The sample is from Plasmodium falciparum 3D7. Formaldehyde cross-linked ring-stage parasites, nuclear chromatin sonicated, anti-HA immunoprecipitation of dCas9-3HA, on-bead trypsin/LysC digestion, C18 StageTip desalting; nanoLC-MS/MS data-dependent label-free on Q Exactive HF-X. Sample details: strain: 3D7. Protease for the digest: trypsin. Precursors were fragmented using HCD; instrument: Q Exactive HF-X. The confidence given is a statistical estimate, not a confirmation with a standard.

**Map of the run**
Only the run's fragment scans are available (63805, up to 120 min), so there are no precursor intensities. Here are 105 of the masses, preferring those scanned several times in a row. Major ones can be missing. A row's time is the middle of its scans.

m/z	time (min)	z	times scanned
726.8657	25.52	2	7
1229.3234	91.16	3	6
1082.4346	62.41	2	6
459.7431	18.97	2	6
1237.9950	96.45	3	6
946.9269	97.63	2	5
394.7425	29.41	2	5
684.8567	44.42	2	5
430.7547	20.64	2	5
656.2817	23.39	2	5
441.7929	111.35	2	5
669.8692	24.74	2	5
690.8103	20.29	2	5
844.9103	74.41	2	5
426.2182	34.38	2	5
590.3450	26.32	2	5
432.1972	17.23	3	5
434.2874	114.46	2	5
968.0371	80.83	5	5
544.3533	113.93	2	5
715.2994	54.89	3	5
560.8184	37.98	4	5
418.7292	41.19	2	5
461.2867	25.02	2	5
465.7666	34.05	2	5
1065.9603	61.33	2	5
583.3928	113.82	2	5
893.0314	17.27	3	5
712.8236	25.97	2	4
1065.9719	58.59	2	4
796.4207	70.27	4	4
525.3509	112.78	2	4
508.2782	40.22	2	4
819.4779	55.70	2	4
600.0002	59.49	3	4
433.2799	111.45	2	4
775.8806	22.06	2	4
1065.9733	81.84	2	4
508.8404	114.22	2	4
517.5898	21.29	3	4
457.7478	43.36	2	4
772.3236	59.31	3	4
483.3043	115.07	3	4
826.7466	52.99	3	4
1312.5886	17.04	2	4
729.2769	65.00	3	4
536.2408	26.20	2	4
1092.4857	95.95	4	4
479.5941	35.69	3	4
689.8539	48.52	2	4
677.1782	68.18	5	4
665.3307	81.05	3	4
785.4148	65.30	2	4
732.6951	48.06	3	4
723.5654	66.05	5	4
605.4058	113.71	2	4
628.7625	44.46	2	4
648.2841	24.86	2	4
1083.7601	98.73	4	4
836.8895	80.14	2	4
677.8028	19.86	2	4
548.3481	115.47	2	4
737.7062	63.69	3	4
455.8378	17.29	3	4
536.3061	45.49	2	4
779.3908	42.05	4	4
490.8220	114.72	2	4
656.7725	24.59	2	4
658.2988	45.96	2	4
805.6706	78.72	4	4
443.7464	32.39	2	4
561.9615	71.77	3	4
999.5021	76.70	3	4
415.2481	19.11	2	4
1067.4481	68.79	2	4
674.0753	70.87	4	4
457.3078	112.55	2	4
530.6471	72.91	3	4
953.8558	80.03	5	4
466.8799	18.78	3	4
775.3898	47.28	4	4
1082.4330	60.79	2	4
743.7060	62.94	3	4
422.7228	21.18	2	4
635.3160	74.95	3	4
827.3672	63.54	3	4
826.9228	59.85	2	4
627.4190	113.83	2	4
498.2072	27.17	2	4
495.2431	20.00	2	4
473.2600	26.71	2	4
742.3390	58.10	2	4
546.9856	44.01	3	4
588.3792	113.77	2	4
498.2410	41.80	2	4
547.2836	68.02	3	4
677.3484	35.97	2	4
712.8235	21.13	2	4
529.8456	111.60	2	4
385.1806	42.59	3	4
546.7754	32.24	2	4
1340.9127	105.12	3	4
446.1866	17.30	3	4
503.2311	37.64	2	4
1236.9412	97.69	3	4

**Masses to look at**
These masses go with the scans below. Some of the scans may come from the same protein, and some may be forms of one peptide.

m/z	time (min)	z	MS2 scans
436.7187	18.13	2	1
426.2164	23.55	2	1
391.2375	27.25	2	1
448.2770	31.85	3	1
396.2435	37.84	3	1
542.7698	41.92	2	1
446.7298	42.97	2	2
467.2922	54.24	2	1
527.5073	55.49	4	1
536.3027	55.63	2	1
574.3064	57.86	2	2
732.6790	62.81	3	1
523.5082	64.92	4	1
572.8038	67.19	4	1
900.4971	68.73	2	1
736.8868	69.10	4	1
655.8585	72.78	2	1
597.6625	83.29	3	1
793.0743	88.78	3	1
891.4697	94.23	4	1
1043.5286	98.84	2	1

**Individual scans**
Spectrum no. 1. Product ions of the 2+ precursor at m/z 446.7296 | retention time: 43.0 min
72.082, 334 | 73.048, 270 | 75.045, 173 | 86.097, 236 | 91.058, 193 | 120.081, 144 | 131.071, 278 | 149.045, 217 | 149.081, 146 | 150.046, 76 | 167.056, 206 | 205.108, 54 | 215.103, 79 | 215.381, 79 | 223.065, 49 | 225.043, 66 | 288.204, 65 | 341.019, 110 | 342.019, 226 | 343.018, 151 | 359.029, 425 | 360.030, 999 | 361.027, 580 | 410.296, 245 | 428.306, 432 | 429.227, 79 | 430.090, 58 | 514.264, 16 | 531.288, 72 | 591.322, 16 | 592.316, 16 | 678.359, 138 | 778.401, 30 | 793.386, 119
Sequence: VDFNEIR (0.80)
Protein: asparagine synthase (glutamine-hydrolyzing) (PF3D7_0309500, O77330), if the peptide is right
Peak identities: {"72.082": "imm V", "86.097": "imm L/I", "120.081": "imm F", "215.103": "b2", "288.204": "y2", "514.264": "y4-NH3", "531.288": "y4", "678.359": "y5", "793.386": "y6"}

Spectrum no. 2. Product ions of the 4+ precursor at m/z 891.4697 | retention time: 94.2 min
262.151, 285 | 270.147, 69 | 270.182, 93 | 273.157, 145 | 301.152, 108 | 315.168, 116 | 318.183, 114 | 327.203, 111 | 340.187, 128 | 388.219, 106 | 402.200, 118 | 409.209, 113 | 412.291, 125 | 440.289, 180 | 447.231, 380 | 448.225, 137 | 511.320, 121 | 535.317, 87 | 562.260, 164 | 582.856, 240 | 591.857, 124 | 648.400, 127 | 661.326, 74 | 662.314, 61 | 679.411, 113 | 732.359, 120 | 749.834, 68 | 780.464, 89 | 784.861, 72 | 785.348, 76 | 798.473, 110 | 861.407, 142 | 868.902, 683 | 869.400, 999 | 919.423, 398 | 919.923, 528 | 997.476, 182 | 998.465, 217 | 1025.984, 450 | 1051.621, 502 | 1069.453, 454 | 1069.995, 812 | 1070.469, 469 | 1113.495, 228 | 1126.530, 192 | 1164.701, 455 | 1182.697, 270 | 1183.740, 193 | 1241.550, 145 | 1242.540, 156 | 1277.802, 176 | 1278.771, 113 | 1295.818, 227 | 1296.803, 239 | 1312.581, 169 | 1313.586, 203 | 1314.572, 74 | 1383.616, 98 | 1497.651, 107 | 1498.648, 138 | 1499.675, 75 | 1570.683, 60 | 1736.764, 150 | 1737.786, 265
Sequence: no confident match

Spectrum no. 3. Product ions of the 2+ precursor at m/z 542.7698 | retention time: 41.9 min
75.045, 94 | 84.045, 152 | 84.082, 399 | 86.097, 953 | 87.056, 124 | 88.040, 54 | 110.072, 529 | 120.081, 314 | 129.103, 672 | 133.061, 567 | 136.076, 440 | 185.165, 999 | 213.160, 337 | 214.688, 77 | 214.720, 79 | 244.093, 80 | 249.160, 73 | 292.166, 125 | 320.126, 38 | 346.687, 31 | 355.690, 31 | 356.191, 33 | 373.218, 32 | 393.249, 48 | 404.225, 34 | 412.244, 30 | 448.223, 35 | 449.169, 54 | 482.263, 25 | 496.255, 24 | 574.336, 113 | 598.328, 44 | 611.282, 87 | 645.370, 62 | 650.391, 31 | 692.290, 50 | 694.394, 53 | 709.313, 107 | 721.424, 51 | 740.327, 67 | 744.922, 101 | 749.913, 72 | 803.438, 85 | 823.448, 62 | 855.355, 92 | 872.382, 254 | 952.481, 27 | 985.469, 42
Sequence: VLYKGFDEN (0.99)
Protein: Phosphoglycerate mutase (PF3D7_1409600, Q8ILZ9)
Peak identities: {"84.045": "imm E-H2O", "84.082": "imm K-NH3", "86.097": "imm L/I", "87.056": "imm N", "88.040": "imm D", "120.081": "imm F", "133.061": "y1", "136.076": "imm Y", "185.165": "a2", "213.160": "b2", "244.093": "y2-H2O", "292.166": "internal-YK", "320.126": "internal-GFD", "448.223": "internal-KGFD", "449.169": "internal-GFDE", "496.255": "internal-YKGF", "692.290": "y6-NH3", "709.313": "y6", "855.355": "y7-NH3", "872.382": "y7", "952.481": "b8", "985.469": "y8"}

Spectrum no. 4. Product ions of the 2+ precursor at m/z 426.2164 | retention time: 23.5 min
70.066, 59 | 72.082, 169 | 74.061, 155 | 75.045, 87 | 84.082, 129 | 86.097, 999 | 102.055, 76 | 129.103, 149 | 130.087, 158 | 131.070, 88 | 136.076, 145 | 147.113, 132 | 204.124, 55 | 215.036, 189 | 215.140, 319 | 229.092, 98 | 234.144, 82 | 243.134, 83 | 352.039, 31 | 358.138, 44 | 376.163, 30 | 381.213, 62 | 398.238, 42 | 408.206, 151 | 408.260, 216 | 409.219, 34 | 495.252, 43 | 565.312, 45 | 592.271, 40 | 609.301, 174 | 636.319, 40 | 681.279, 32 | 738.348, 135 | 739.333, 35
Sequence: LENNFSK (0.99)
Protein: Elongation factor 1-gamma, putative (PF3D7_1338300, A0A5K1K967)
Peak identities: {"84.082": "imm K-NH3", "86.097": "imm L/I", "102.055": "imm E", "129.103": "y1-H2O", "130.087": "y1-NH3", "147.113": "y1", "215.140": "a2", "229.092": "internal-NN", "234.144": "y2", "243.134": "b2", "358.138": "internal-ENN", "376.163": "internal-NNF", "381.213": "y3", "495.252": "y4", "592.271": "y5-NH3", "609.301": "y5", "738.348": "y6"}

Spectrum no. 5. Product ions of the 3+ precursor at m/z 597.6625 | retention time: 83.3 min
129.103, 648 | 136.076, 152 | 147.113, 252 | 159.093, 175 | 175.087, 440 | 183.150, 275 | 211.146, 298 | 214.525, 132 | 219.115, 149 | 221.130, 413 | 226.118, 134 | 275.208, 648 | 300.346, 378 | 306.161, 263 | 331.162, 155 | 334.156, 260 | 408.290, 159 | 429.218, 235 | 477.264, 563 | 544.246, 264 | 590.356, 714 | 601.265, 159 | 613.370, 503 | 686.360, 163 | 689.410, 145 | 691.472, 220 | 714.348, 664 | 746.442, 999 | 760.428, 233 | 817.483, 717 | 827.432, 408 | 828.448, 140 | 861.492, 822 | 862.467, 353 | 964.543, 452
Sequence: IPSMLDGIFAGVISDKK (0.98)
Protein: asparagine synthase (glutamine-hydrolyzing) (PF3D7_0309500, O77330)
Peak identities: {"129.103": "y1-H2O", "147.113": "y1", "183.150": "a2", "211.146": "b2", "219.115": "internal-FA", "275.208": "y2", "331.162": "internal-SDK", "429.218": "b4", "477.264": "y4", "544.246": "internal-PSMLD", "590.356": "y5", "601.265": "internal-PSMLDG", "689.410": "y6", "714.348": "b7", "746.442": "y7", "817.483": "y8", "827.432": "b8", "964.543": "y9"}

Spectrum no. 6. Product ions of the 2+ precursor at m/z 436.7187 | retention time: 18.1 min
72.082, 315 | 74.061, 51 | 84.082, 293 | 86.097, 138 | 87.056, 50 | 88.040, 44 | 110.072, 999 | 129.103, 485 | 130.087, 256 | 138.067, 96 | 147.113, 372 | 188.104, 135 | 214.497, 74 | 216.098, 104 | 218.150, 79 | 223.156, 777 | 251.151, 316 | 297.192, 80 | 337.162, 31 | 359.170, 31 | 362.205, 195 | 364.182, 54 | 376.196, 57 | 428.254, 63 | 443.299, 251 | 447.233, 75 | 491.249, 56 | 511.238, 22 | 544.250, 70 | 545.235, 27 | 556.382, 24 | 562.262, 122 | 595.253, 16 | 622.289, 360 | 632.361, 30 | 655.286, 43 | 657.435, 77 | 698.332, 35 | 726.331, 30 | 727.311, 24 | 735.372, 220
Sequence: HIMESGAK (0.99)
Protein: 40S ribosomal protein S3 (PF3D7_1465900, Q8IKH8)
Peak identities: {"84.082": "imm K-NH3", "86.097": "imm L/I", "110.072": "imm H", "129.103": "y1-H2O", "130.087": "y1-NH3", "147.113": "y1", "216.098": "internal-SGA", "218.150": "y2", "223.156": "a2", "251.151": "b2", "362.205": "y4", "364.182": "b3-H2O", "491.249": "y5", "511.238": "b4", "622.289": "y6", "655.286": "b6", "698.332": "a7", "726.331": "b7", "735.372": "y7"}

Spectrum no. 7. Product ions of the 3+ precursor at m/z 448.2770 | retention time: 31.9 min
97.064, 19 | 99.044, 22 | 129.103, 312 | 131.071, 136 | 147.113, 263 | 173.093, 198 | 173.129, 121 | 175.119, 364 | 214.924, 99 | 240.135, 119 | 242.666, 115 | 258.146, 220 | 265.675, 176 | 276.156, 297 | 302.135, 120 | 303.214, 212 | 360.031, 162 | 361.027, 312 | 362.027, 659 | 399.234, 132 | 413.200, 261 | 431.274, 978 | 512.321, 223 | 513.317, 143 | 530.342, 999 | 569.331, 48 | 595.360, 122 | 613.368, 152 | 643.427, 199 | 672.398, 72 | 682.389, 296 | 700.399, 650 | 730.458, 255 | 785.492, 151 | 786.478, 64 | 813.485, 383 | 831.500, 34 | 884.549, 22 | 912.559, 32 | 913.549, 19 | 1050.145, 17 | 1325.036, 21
Sequence: IRELTSLVQKR (0.99)
Protein: 40S ribosomal protein S3 (PF3D7_1465900, Q8IKH8)
Peak identities: {"175.119": "y1", "265.675": "y4²⁺", "303.214": "y2", "399.234": "b3", "431.274": "y3", "512.321": "b4", "513.317": "y4-NH3", "530.342": "y4", "595.360": "b5-H2O", "613.368": "b5", "643.427": "y5", "682.389": "b6-H2O", "700.399": "b6", "730.458": "y6", "785.492": "a7", "813.485": "b7", "831.500": "y7", "912.559": "b8"}

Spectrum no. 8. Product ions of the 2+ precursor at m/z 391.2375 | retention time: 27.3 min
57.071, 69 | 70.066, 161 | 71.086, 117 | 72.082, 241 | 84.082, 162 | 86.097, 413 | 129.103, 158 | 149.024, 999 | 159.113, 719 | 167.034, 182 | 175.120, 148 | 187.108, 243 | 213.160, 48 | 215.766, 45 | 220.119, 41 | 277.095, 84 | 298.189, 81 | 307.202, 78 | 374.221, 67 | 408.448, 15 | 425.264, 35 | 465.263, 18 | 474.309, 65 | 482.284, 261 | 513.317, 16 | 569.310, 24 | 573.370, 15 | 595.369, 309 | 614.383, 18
Sequence: SVLGIHR (0.95)
Protein: asparagine synthase (glutamine-hydrolyzing) (PF3D7_0309500, O77330)
Peak identities: {"72.082": "imm V", "86.097": "imm L/I", "159.113": "a2", "175.120": "y1", "187.108": "b2", "213.160": "internal-VL", "298.189": "y5²⁺", "425.264": "y3", "465.263": "y4-NH3", "482.284": "y4", "595.369": "y5"}

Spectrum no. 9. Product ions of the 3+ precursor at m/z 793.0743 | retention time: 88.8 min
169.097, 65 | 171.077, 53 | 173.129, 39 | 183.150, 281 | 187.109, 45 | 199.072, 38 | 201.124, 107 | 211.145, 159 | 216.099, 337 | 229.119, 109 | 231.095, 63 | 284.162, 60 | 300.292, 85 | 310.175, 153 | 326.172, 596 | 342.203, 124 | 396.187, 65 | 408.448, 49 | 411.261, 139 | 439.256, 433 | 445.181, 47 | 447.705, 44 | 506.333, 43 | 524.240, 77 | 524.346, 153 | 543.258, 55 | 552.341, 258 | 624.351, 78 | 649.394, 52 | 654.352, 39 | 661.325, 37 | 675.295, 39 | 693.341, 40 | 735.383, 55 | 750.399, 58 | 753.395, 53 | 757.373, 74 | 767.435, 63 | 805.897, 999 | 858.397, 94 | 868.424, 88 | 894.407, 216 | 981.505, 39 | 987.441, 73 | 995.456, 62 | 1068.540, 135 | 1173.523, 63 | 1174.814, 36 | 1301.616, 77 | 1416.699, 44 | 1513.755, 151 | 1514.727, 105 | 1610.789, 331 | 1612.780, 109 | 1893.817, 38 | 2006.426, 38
Sequence: TNPLDLLPPSNFSLDEWKYK (0.99)
Protein: Elongation factor 1-gamma, putative (PF3D7_1338300, A0A5K1K967)
Peak identities: {"173.129": "internal-SL-CO", "183.150": "internal-PL-CO", "199.072": "b2-NH3", "201.124": "internal-SL", "211.145": "internal-PL", "216.099": "b2", "229.119": "internal-LD", "310.175": "y2", "326.172": "internal-PLD", "342.203": "internal-LDL", "396.187": "internal-PPSN", "439.256": "internal-PLDL", "524.240": "b5-NH3", "543.258": "internal-PPSNF", "552.341": "internal-PLDLL", "624.351": "y4", "649.394": "internal-PLDLLP", "654.352": "b6", "735.383": "y5-H2O", "750.399": "b7-NH3", "753.395": "y5", "757.373": "y12²⁺", "767.435": "b7", "805.897": "y13²⁺", "868.424": "y6", "981.505": "y7", "1068.540": "y8", "1416.699": "y11", "1610.789": "y13"}

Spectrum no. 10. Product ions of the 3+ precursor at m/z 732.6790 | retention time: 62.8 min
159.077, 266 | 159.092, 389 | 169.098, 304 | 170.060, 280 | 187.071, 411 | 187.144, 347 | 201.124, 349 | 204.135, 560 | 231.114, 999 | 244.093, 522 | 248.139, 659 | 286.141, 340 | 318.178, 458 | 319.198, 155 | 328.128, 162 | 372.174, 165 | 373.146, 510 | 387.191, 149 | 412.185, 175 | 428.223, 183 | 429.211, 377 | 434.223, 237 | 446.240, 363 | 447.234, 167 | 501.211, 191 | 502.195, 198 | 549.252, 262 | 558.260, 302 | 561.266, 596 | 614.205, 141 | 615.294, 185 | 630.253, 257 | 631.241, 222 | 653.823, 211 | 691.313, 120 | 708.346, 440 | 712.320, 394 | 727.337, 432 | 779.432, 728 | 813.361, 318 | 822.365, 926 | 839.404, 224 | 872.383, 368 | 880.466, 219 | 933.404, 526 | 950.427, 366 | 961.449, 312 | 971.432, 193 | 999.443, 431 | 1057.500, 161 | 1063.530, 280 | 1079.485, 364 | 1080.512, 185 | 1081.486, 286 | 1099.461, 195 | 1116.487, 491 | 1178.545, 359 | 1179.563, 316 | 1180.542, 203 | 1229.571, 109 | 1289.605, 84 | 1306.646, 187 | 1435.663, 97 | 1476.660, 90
Sequence: QFNEELEKDIQNFDQNGK (0.99)
Protein: Coatomer subunit beta' (PF3D7_0905900, Q8I390)
Peak identities: {"204.135": "y2", "244.093": "internal-NE", "248.139": "a2", "318.178": "y3", "372.174": "internal-EEL", "373.146": "b3-NH3", "428.223": "y4-H2O", "429.211": "y4-NH3", "446.240": "y4", "501.211": "b4-H2O", "502.195": "b4-NH3", "558.260": "b9-H2O²⁺", "561.266": "y5", "615.294": "b10-NH3²⁺", "630.253": "b5-H2O", "631.241": "b5-NH3", "653.823": "y11²⁺", "691.313": "y6-NH3", "822.365": "y7", "839.404": "y14²⁺", "872.383": "b7-H2O", "933.404": "y8-NH3", "950.427": "y8", "1063.530": "y9", "1116.487": "b9-NH3", "1178.545": "y10", "1229.571": "b10-NH3", "1289.605": "y11-NH3", "1306.646": "y11", "1435.663": "y12"}

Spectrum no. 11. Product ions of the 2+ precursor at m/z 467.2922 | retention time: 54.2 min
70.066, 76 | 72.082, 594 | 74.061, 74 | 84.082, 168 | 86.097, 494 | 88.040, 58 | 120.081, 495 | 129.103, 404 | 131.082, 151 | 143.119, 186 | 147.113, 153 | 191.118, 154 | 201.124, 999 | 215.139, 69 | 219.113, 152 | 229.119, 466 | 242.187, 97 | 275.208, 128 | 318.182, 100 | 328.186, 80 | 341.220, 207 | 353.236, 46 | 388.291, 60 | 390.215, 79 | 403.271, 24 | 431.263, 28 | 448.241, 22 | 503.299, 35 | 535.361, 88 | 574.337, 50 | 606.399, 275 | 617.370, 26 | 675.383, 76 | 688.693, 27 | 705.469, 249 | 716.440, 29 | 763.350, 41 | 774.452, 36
Sequence: DLVAFLKK (0.99)
Protein: Nucleoplasmin-like domain-containing protein (PF3D7_0813300, C0H4U4)
Peak identities: {"72.082": "imm V", "84.082": "imm K-NH3", "86.097": "imm L/I", "88.040": "a1", "120.081": "imm F", "129.103": "y1-H2O", "147.113": "y1", "191.118": "internal-AF-CO", "201.124": "a2", "219.113": "internal-AF", "229.119": "b2", "242.187": "internal-LK", "275.208": "y2", "318.182": "internal-VAF", "328.186": "b3", "353.236": "y6²⁺", "388.291": "y3", "431.263": "internal-LVAF", "535.361": "y4", "606.399": "y5", "705.469": "y6"}

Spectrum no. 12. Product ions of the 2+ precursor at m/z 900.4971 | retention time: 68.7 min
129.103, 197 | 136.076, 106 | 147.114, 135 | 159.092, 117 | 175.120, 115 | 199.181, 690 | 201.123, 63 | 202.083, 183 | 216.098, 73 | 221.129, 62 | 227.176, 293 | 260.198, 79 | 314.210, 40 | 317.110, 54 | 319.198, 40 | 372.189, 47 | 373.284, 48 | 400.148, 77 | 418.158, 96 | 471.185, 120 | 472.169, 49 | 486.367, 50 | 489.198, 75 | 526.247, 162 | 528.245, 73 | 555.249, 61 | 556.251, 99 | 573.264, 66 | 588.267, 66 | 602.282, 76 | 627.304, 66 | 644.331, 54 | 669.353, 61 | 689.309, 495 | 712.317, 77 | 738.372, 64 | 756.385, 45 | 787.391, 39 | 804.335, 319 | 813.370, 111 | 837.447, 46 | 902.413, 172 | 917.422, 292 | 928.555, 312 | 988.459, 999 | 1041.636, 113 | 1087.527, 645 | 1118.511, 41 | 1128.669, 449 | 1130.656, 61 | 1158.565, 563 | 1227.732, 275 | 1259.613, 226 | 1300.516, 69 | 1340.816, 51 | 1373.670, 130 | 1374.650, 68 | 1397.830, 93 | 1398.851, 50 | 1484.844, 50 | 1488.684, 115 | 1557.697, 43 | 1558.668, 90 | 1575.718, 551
Sequence: NSNSGLVSIGQQELILK (0.99)
Protein: Insulinase, putative (PF3D7_1118300, Q8III5)
Peak identities: {"129.103": "y1-H2O", "147.114": "y1", "202.083": "b2", "260.198": "y2", "373.284": "y3", "486.367": "y4", "555.249": "b6-H2O", "573.264": "b6", "928.555": "y8", "1041.636": "y9", "1128.669": "y10", "1227.732": "y11", "1340.816": "y12", "1397.830": "y13"}
Likely co-fragmented peptide: IISDNTAVALDYGMYR, 2+, precursor 901.44. Ions: y1 175.120, b2 227.176, b3 314.210, y4 526.247, b6 644.331, y5 689.309, y6 804.335, y7 917.422, y8 988.459, y9 1087.527, y10 1158.565, y11 1259.613, y13 1488.684, y14 1575.718

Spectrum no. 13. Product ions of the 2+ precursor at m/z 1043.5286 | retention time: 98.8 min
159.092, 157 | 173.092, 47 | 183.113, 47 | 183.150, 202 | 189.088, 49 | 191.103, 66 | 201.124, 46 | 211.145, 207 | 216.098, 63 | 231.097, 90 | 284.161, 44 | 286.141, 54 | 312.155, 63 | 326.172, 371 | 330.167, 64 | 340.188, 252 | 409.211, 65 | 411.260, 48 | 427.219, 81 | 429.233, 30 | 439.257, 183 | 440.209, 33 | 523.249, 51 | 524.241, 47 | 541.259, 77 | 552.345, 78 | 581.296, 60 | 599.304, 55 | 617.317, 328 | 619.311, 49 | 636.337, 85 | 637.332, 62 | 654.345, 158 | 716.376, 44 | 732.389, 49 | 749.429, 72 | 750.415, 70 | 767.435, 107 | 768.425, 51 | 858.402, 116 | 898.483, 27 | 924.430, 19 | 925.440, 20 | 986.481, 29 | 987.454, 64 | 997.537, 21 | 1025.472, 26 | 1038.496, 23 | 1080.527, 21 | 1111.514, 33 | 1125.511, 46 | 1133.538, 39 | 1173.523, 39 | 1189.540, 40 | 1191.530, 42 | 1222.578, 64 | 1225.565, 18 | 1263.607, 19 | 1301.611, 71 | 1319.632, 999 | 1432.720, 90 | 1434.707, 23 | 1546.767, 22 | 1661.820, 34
Relative to scan 9, the neutral mass is about 291.16 Da lighter. Shared peaks include that scan's b2, b6 and b7. Moved by the same mass: that scan's y13 to 1319.632 (y11 here).
Sequence: TNPLDLLPPSNFSLDEWK (0.90)
Protein: Elongation factor 1-gamma, putative (PF3D7_1338300, A0A5K1K967)
Peak identities: {"159.092": "imm W", "183.113": "internal-SL-H2O", "183.150": "internal-PL-CO", "201.124": "internal-SL", "211.145": "internal-PL", "216.098": "b2", "326.172": "internal-PLD", "409.211": "b4-NH3", "439.257": "internal-PLDL", "523.249": "b5-H2O", "524.241": "b5-NH3", "541.259": "b5", "552.345": "internal-PLDLL", "636.337": "b6-H2O", "654.345": "b6", "749.429": "b7-H2O", "750.415": "b7-NH3", "767.435": "b7", "924.430": "y7", "925.440": "y7 M+1", "1038.496": "y8", "1125.511": "y9", "1222.578": "y10", "1301.611": "y11-H2O", "1319.632": "y11", "1432.720": "y12"}

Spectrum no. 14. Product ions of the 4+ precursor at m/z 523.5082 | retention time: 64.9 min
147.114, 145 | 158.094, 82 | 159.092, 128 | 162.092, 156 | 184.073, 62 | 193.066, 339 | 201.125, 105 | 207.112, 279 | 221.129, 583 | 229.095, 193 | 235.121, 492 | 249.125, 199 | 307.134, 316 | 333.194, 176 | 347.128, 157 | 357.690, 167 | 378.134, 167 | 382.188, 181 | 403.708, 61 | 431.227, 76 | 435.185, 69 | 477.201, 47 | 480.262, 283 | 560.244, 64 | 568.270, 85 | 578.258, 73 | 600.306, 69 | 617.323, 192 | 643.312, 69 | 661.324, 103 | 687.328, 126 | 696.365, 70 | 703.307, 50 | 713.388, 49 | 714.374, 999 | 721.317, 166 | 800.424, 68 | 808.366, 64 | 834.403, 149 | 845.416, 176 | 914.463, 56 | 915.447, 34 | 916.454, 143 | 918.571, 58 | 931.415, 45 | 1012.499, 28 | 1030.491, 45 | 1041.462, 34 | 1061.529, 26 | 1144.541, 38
Sequence: FSNEKDLLNNAMPHFWK (0.99)
Protein: Elongation factor 1-gamma, putative (PF3D7_1338300, A0A5K1K967)
Peak identities: {"147.114": "y1", "159.092": "imm W", "207.112": "a2", "229.095": "internal-NN", "235.121": "internal-PH", "333.194": "y2", "357.690": "y5²⁺", "382.188": "y9³⁺", "480.262": "y3", "568.270": "internal-PHFW", "617.323": "y4", "703.307": "b6-H2O", "714.374": "y5", "721.317": "b6", "834.403": "b7", "845.416": "y6", "916.454": "y7", "1030.491": "y8", "1061.529": "b9", "1144.541": "y9"}

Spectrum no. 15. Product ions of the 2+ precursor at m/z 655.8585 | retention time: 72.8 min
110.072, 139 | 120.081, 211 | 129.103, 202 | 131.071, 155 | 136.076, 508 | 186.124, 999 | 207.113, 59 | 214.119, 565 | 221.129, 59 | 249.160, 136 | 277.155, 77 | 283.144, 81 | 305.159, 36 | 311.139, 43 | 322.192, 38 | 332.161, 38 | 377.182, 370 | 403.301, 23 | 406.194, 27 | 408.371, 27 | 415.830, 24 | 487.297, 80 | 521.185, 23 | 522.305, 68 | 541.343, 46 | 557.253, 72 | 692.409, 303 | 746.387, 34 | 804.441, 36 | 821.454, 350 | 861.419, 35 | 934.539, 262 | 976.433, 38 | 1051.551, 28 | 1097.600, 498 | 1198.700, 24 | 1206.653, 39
Sequence: NVYIEGITVFR (0.99)
Protein: Insulinase, putative (PF3D7_1118300, Q8III5)
Peak identities: {"120.081": "imm F", "136.076": "imm Y", "186.124": "a2", "214.119": "b2", "249.160": "internal-YI-CO", "277.155": "internal-YI", "305.159": "y2-NH3", "377.182": "b3", "522.305": "y4", "692.409": "y6", "821.454": "y7", "934.539": "y8", "1097.600": "y9"}

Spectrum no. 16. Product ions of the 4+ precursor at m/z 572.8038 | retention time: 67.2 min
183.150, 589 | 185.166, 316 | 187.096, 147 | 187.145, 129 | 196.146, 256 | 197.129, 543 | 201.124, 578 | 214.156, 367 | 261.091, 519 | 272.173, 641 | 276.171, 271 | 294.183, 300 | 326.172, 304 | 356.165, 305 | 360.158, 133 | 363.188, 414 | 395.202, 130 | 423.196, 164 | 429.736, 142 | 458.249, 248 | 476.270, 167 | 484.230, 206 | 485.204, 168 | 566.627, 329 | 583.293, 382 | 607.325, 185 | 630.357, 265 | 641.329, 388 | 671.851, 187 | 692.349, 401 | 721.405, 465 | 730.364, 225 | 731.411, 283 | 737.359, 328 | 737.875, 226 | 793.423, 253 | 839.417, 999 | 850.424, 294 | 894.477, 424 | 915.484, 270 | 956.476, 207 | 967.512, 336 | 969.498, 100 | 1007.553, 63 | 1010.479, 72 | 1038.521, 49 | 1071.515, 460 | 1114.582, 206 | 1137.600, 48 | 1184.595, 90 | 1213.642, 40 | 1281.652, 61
Sequence: FGAIKDVYLPIDYYTKEPR (0.99)
Protein: Serine/arginine-rich splicing factor 12 (PF3D7_0503300, Q8I468)
Peak identities: {"272.173": "y2", "326.172": "internal-PID", "630.357": "y5", "641.329": "y10²⁺", "731.411": "b7", "793.423": "y6", "894.477": "b8", "1007.553": "b9", "1071.515": "y8", "1184.595": "y9", "1281.652": "y10"}

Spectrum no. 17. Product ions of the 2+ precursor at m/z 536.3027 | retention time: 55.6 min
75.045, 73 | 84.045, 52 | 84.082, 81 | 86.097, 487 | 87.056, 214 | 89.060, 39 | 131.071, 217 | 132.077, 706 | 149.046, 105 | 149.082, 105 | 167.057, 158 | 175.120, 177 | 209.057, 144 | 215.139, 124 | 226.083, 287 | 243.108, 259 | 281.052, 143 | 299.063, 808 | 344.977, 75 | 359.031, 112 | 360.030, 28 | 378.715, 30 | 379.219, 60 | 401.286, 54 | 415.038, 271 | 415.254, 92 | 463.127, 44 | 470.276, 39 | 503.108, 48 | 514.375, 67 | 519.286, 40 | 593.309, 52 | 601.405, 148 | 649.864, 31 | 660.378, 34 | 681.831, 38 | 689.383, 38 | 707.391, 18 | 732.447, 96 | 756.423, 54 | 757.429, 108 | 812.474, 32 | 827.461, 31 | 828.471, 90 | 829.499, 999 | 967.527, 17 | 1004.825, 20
Sequence: NQPMSLLIR (0.99)
Protein: Serine/arginine-rich splicing factor 12 (PF3D7_0503300, Q8I468)
Peak identities: {"84.045": "imm Q-NH3", "86.097": "imm L/I", "87.056": "a1", "175.120": "y1", "226.083": "b2-NH3", "243.108": "b2", "401.286": "y3", "415.254": "y7²⁺", "470.276": "y8-H2O²⁺", "514.375": "y4", "601.405": "y5", "732.447": "y6", "812.474": "y7-NH3", "829.499": "y7"}

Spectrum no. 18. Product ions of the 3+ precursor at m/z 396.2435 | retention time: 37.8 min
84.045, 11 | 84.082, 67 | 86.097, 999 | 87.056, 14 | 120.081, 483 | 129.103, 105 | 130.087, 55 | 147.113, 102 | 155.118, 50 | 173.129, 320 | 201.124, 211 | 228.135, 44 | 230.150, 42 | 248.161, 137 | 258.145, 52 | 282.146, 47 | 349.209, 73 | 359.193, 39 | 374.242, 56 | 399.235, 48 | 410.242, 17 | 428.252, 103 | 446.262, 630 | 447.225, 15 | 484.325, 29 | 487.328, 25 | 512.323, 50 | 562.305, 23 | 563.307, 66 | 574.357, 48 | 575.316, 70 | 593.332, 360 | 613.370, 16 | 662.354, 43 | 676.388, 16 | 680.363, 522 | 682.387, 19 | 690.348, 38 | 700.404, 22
Relative to scan 7, this peptide measures about 156.10 Da lighter. The peaks in common include that scan's b3, b4, b5 and b6. Moved by the same mass: scan 7's y2 to 147.113 (y1 here), y4 to 374.242 (y3 here), y5 to 487.328 (y4 here), y6 to 574.357 (y5 here).
Sequence: IRELTSLVQK (0.99)
Protein: 40S ribosomal protein S3 (PF3D7_1465900, Q8IKH8)
Peak identities: {"84.045": "imm E-H2O", "84.082": "imm K-NH3", "86.097": "imm L/I", "129.103": "y1-H2O", "130.087": "y1-NH3", "147.113": "y1", "258.145": "y2-NH3", "374.242": "y3", "399.235": "b3", "428.252": "internal-SLVQ", "484.325": "a4", "487.328": "y4", "512.323": "b4", "574.357": "y5", "613.370": "b5", "682.387": "b6-H2O", "700.404": "b6"}

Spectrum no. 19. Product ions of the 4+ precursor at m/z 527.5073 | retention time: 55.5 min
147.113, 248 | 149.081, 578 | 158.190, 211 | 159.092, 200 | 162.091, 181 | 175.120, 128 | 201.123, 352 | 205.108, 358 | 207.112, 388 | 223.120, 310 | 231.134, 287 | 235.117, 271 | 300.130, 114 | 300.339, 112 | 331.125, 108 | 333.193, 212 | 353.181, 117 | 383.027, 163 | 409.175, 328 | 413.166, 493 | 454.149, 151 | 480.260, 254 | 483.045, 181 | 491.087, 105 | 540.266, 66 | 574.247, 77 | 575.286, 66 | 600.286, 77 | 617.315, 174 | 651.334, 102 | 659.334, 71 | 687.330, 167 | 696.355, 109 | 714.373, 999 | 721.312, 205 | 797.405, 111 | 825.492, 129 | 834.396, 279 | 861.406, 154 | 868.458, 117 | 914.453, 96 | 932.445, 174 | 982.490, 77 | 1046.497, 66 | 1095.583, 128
Compared with scan 14, the neutral mass is about 16.00 Da heavier. Shared peaks include scan 14's b6, b7, y1, y2, y3, y4 and y5. Moved by the same mass: that scan's y6 to 861.406, y7 to 932.445, y8 to 1046.497.
Sequence: FSNEKDLLNNAM[Oxidation]PHFWK (0.99)
Protein: Elongation factor 1-gamma, putative (PF3D7_1338300, A0A5K1K967)
Peak identities: {"147.113": "y1", "159.092": "imm W", "207.112": "a2", "300.130": "internal-NNA", "331.125": "internal-SNE", "333.193": "y2", "480.260": "y3", "600.286": "y4-NH3", "617.315": "y4", "714.373": "y5", "721.312": "b6", "797.405": "y6-CH4SO", "834.396": "b7", "861.406": "y6", "932.445": "y7", "982.490": "y8-CH4SO", "1046.497": "y8"}

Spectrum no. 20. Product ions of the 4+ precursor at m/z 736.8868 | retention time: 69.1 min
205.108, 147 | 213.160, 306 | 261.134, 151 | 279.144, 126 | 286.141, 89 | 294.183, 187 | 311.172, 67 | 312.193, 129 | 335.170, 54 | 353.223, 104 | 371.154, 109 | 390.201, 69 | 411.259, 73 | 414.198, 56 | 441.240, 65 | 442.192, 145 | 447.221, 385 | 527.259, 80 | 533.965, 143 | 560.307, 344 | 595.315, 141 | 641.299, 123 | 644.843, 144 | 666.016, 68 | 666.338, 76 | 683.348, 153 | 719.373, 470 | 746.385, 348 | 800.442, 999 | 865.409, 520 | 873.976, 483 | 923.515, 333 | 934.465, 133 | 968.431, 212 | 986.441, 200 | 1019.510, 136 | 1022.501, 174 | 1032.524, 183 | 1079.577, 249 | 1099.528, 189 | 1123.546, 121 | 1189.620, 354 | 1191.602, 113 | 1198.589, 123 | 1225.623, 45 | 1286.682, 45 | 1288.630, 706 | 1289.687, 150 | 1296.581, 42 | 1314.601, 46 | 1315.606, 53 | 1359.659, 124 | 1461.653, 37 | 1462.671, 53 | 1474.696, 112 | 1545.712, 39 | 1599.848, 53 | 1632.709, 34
Sequence: AGINSSEEPTIVFPTIVGIEKNDETKR (0.90)
Protein: Actin-like protein, putative (PF3D7_1110700, A0A143ZXR3)
Peak identities: {"294.183": "internal-PTI-H2O", "312.193": "internal-PTI", "411.259": "internal-PTIV", "533.965": "y14³⁺", "595.315": "y10²⁺", "641.299": "b7-H2O", "644.843": "y11²⁺", "800.442": "y14²⁺", "873.976": "y15²⁺", "923.515": "y16²⁺", "968.431": "b10-H2O", "986.441": "b10", "1019.510": "y8", "1099.528": "b11", "1189.620": "y10", "1198.589": "b12", "1286.682": "y23-NH3²⁺", "1599.848": "y14"}

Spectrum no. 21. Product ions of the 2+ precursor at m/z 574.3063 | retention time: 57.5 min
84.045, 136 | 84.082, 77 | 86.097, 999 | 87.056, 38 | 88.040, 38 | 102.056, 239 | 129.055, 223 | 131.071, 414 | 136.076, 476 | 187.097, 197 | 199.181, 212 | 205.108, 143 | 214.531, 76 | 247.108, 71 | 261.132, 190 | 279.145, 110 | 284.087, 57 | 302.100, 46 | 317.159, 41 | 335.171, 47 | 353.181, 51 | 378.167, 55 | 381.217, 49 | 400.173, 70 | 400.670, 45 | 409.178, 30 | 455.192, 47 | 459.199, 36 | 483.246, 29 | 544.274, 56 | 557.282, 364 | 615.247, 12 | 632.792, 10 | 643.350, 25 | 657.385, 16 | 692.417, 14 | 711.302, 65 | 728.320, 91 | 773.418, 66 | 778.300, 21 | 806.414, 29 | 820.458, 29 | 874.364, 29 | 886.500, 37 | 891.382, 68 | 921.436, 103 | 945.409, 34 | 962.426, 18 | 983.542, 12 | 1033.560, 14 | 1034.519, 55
Sequence: ILDYVYYAK (0.99)
Protein: 60S ribosomal protein L7ae/L30e, putative (PF3D7_0419800, Q8I1P0)
Peak identities: {"84.082": "imm K-NH3", "86.097": "imm L/I", "88.040": "imm D", "136.076": "imm Y", "199.181": "a2", "378.167": "internal-DYV", "381.217": "y3", "544.274": "y4", "643.350": "y5", "806.414": "y6", "921.436": "y7", "1034.519": "y8"}

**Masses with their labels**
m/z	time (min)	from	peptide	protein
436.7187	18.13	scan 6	HIMESGAK	40S ribosomal protein S3 (Q8IKH8)
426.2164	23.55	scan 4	LENNFSK	Elongation factor 1-gamma, putative (A0A5K1K967)
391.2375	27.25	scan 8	SVLGIHR	asparagine synthase (glutamine-hydrolyzing) (O77330)
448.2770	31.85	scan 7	IRELTSLVQKR	40S ribosomal protein S3 (Q8IKH8)
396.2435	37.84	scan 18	IRELTSLVQK	40S ribosomal protein S3 (Q8IKH8)
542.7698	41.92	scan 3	VLYKGFDEN	Phosphoglycerate mutase (Q8ILZ9)
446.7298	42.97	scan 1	VDFNEIR (uncertain)	asparagine synthase (glutamine-hydrolyzing) (O77330), if the peptide is right
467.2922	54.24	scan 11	DLVAFLKK	Nucleoplasmin-like domain-containing protein (C0H4U4)
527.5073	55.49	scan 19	FSNEKDLLNNAM[Oxidation]PHFWK	Elongation factor 1-gamma, putative (A0A5K1K967)
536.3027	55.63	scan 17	NQPMSLLIR	Serine/arginine-rich splicing factor 12 (Q8I468)
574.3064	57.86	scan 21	ILDYVYYAK	60S ribosomal protein L7ae/L30e, putative (Q8I1P0)
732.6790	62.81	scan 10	QFNEELEKDIQNFDQNGK	Coatomer subunit beta' (Q8I390)
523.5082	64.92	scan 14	FSNEKDLLNNAMPHFWK	Elongation factor 1-gamma, putative (A0A5K1K967)
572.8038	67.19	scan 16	FGAIKDVYLPIDYYTKEPR	Serine/arginine-rich splicing factor 12 (Q8I468)
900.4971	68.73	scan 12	NSNSGLVSIGQQELILK	Insulinase, putative (Q8III5)
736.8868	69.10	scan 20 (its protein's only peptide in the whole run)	AGINSSEEPTIVFPTIVGIEKNDETKR	Actin-like protein, putative (A0A143ZXR3) (rests on one peptide)
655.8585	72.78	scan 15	NVYIEGITVFR	Insulinase, putative (Q8III5)
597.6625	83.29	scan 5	IPSMLDGIFAGVISDKK	asparagine synthase (glutamine-hydrolyzing) (O77330)
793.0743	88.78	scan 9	TNPLDLLPPSNFSLDEWKYK	Elongation factor 1-gamma, putative (A0A5K1K967)
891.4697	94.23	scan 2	unknown	-
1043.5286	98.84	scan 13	TNPLDLLPPSNFSLDEWK	Elongation factor 1-gamma, putative (A0A5K1K967)

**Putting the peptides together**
- Scans 4, 9, 13, 14 and 19: 4 peptides of Elongation factor 1-gamma, putative (PF3D7_1338300, A0A5K1K967). These scans cover residues 252-288 and 326-332 of its 411 residues.
- Scans 5 and 8: 2 peptides of asparagine synthase (glutamine-hydrolyzing) (PF3D7_0309500, O77330). These scans cover residues 121-137 and 583-589 of its 610 residues. Scan 1 may belong here too.
- Scans 6, 7 and 18: 3 peptides of 40S ribosomal protein S3 (PF3D7_1465900, Q8IKH8). These scans cover residues 66-76 and 126-133 of its 221 residues.
- Scans 12 and 15: 2 peptides of Insulinase, putative (PF3D7_1118300, Q8III5). These scans cover residues 670-680 and 896-912 of its 1488 residues.
- Scans 16 and 17: 2 peptides of Serine/arginine-rich splicing factor 12 (PF3D7_0503300, Q8I468). These scans cover residues 9-17 and 35-53 of its 308 residues.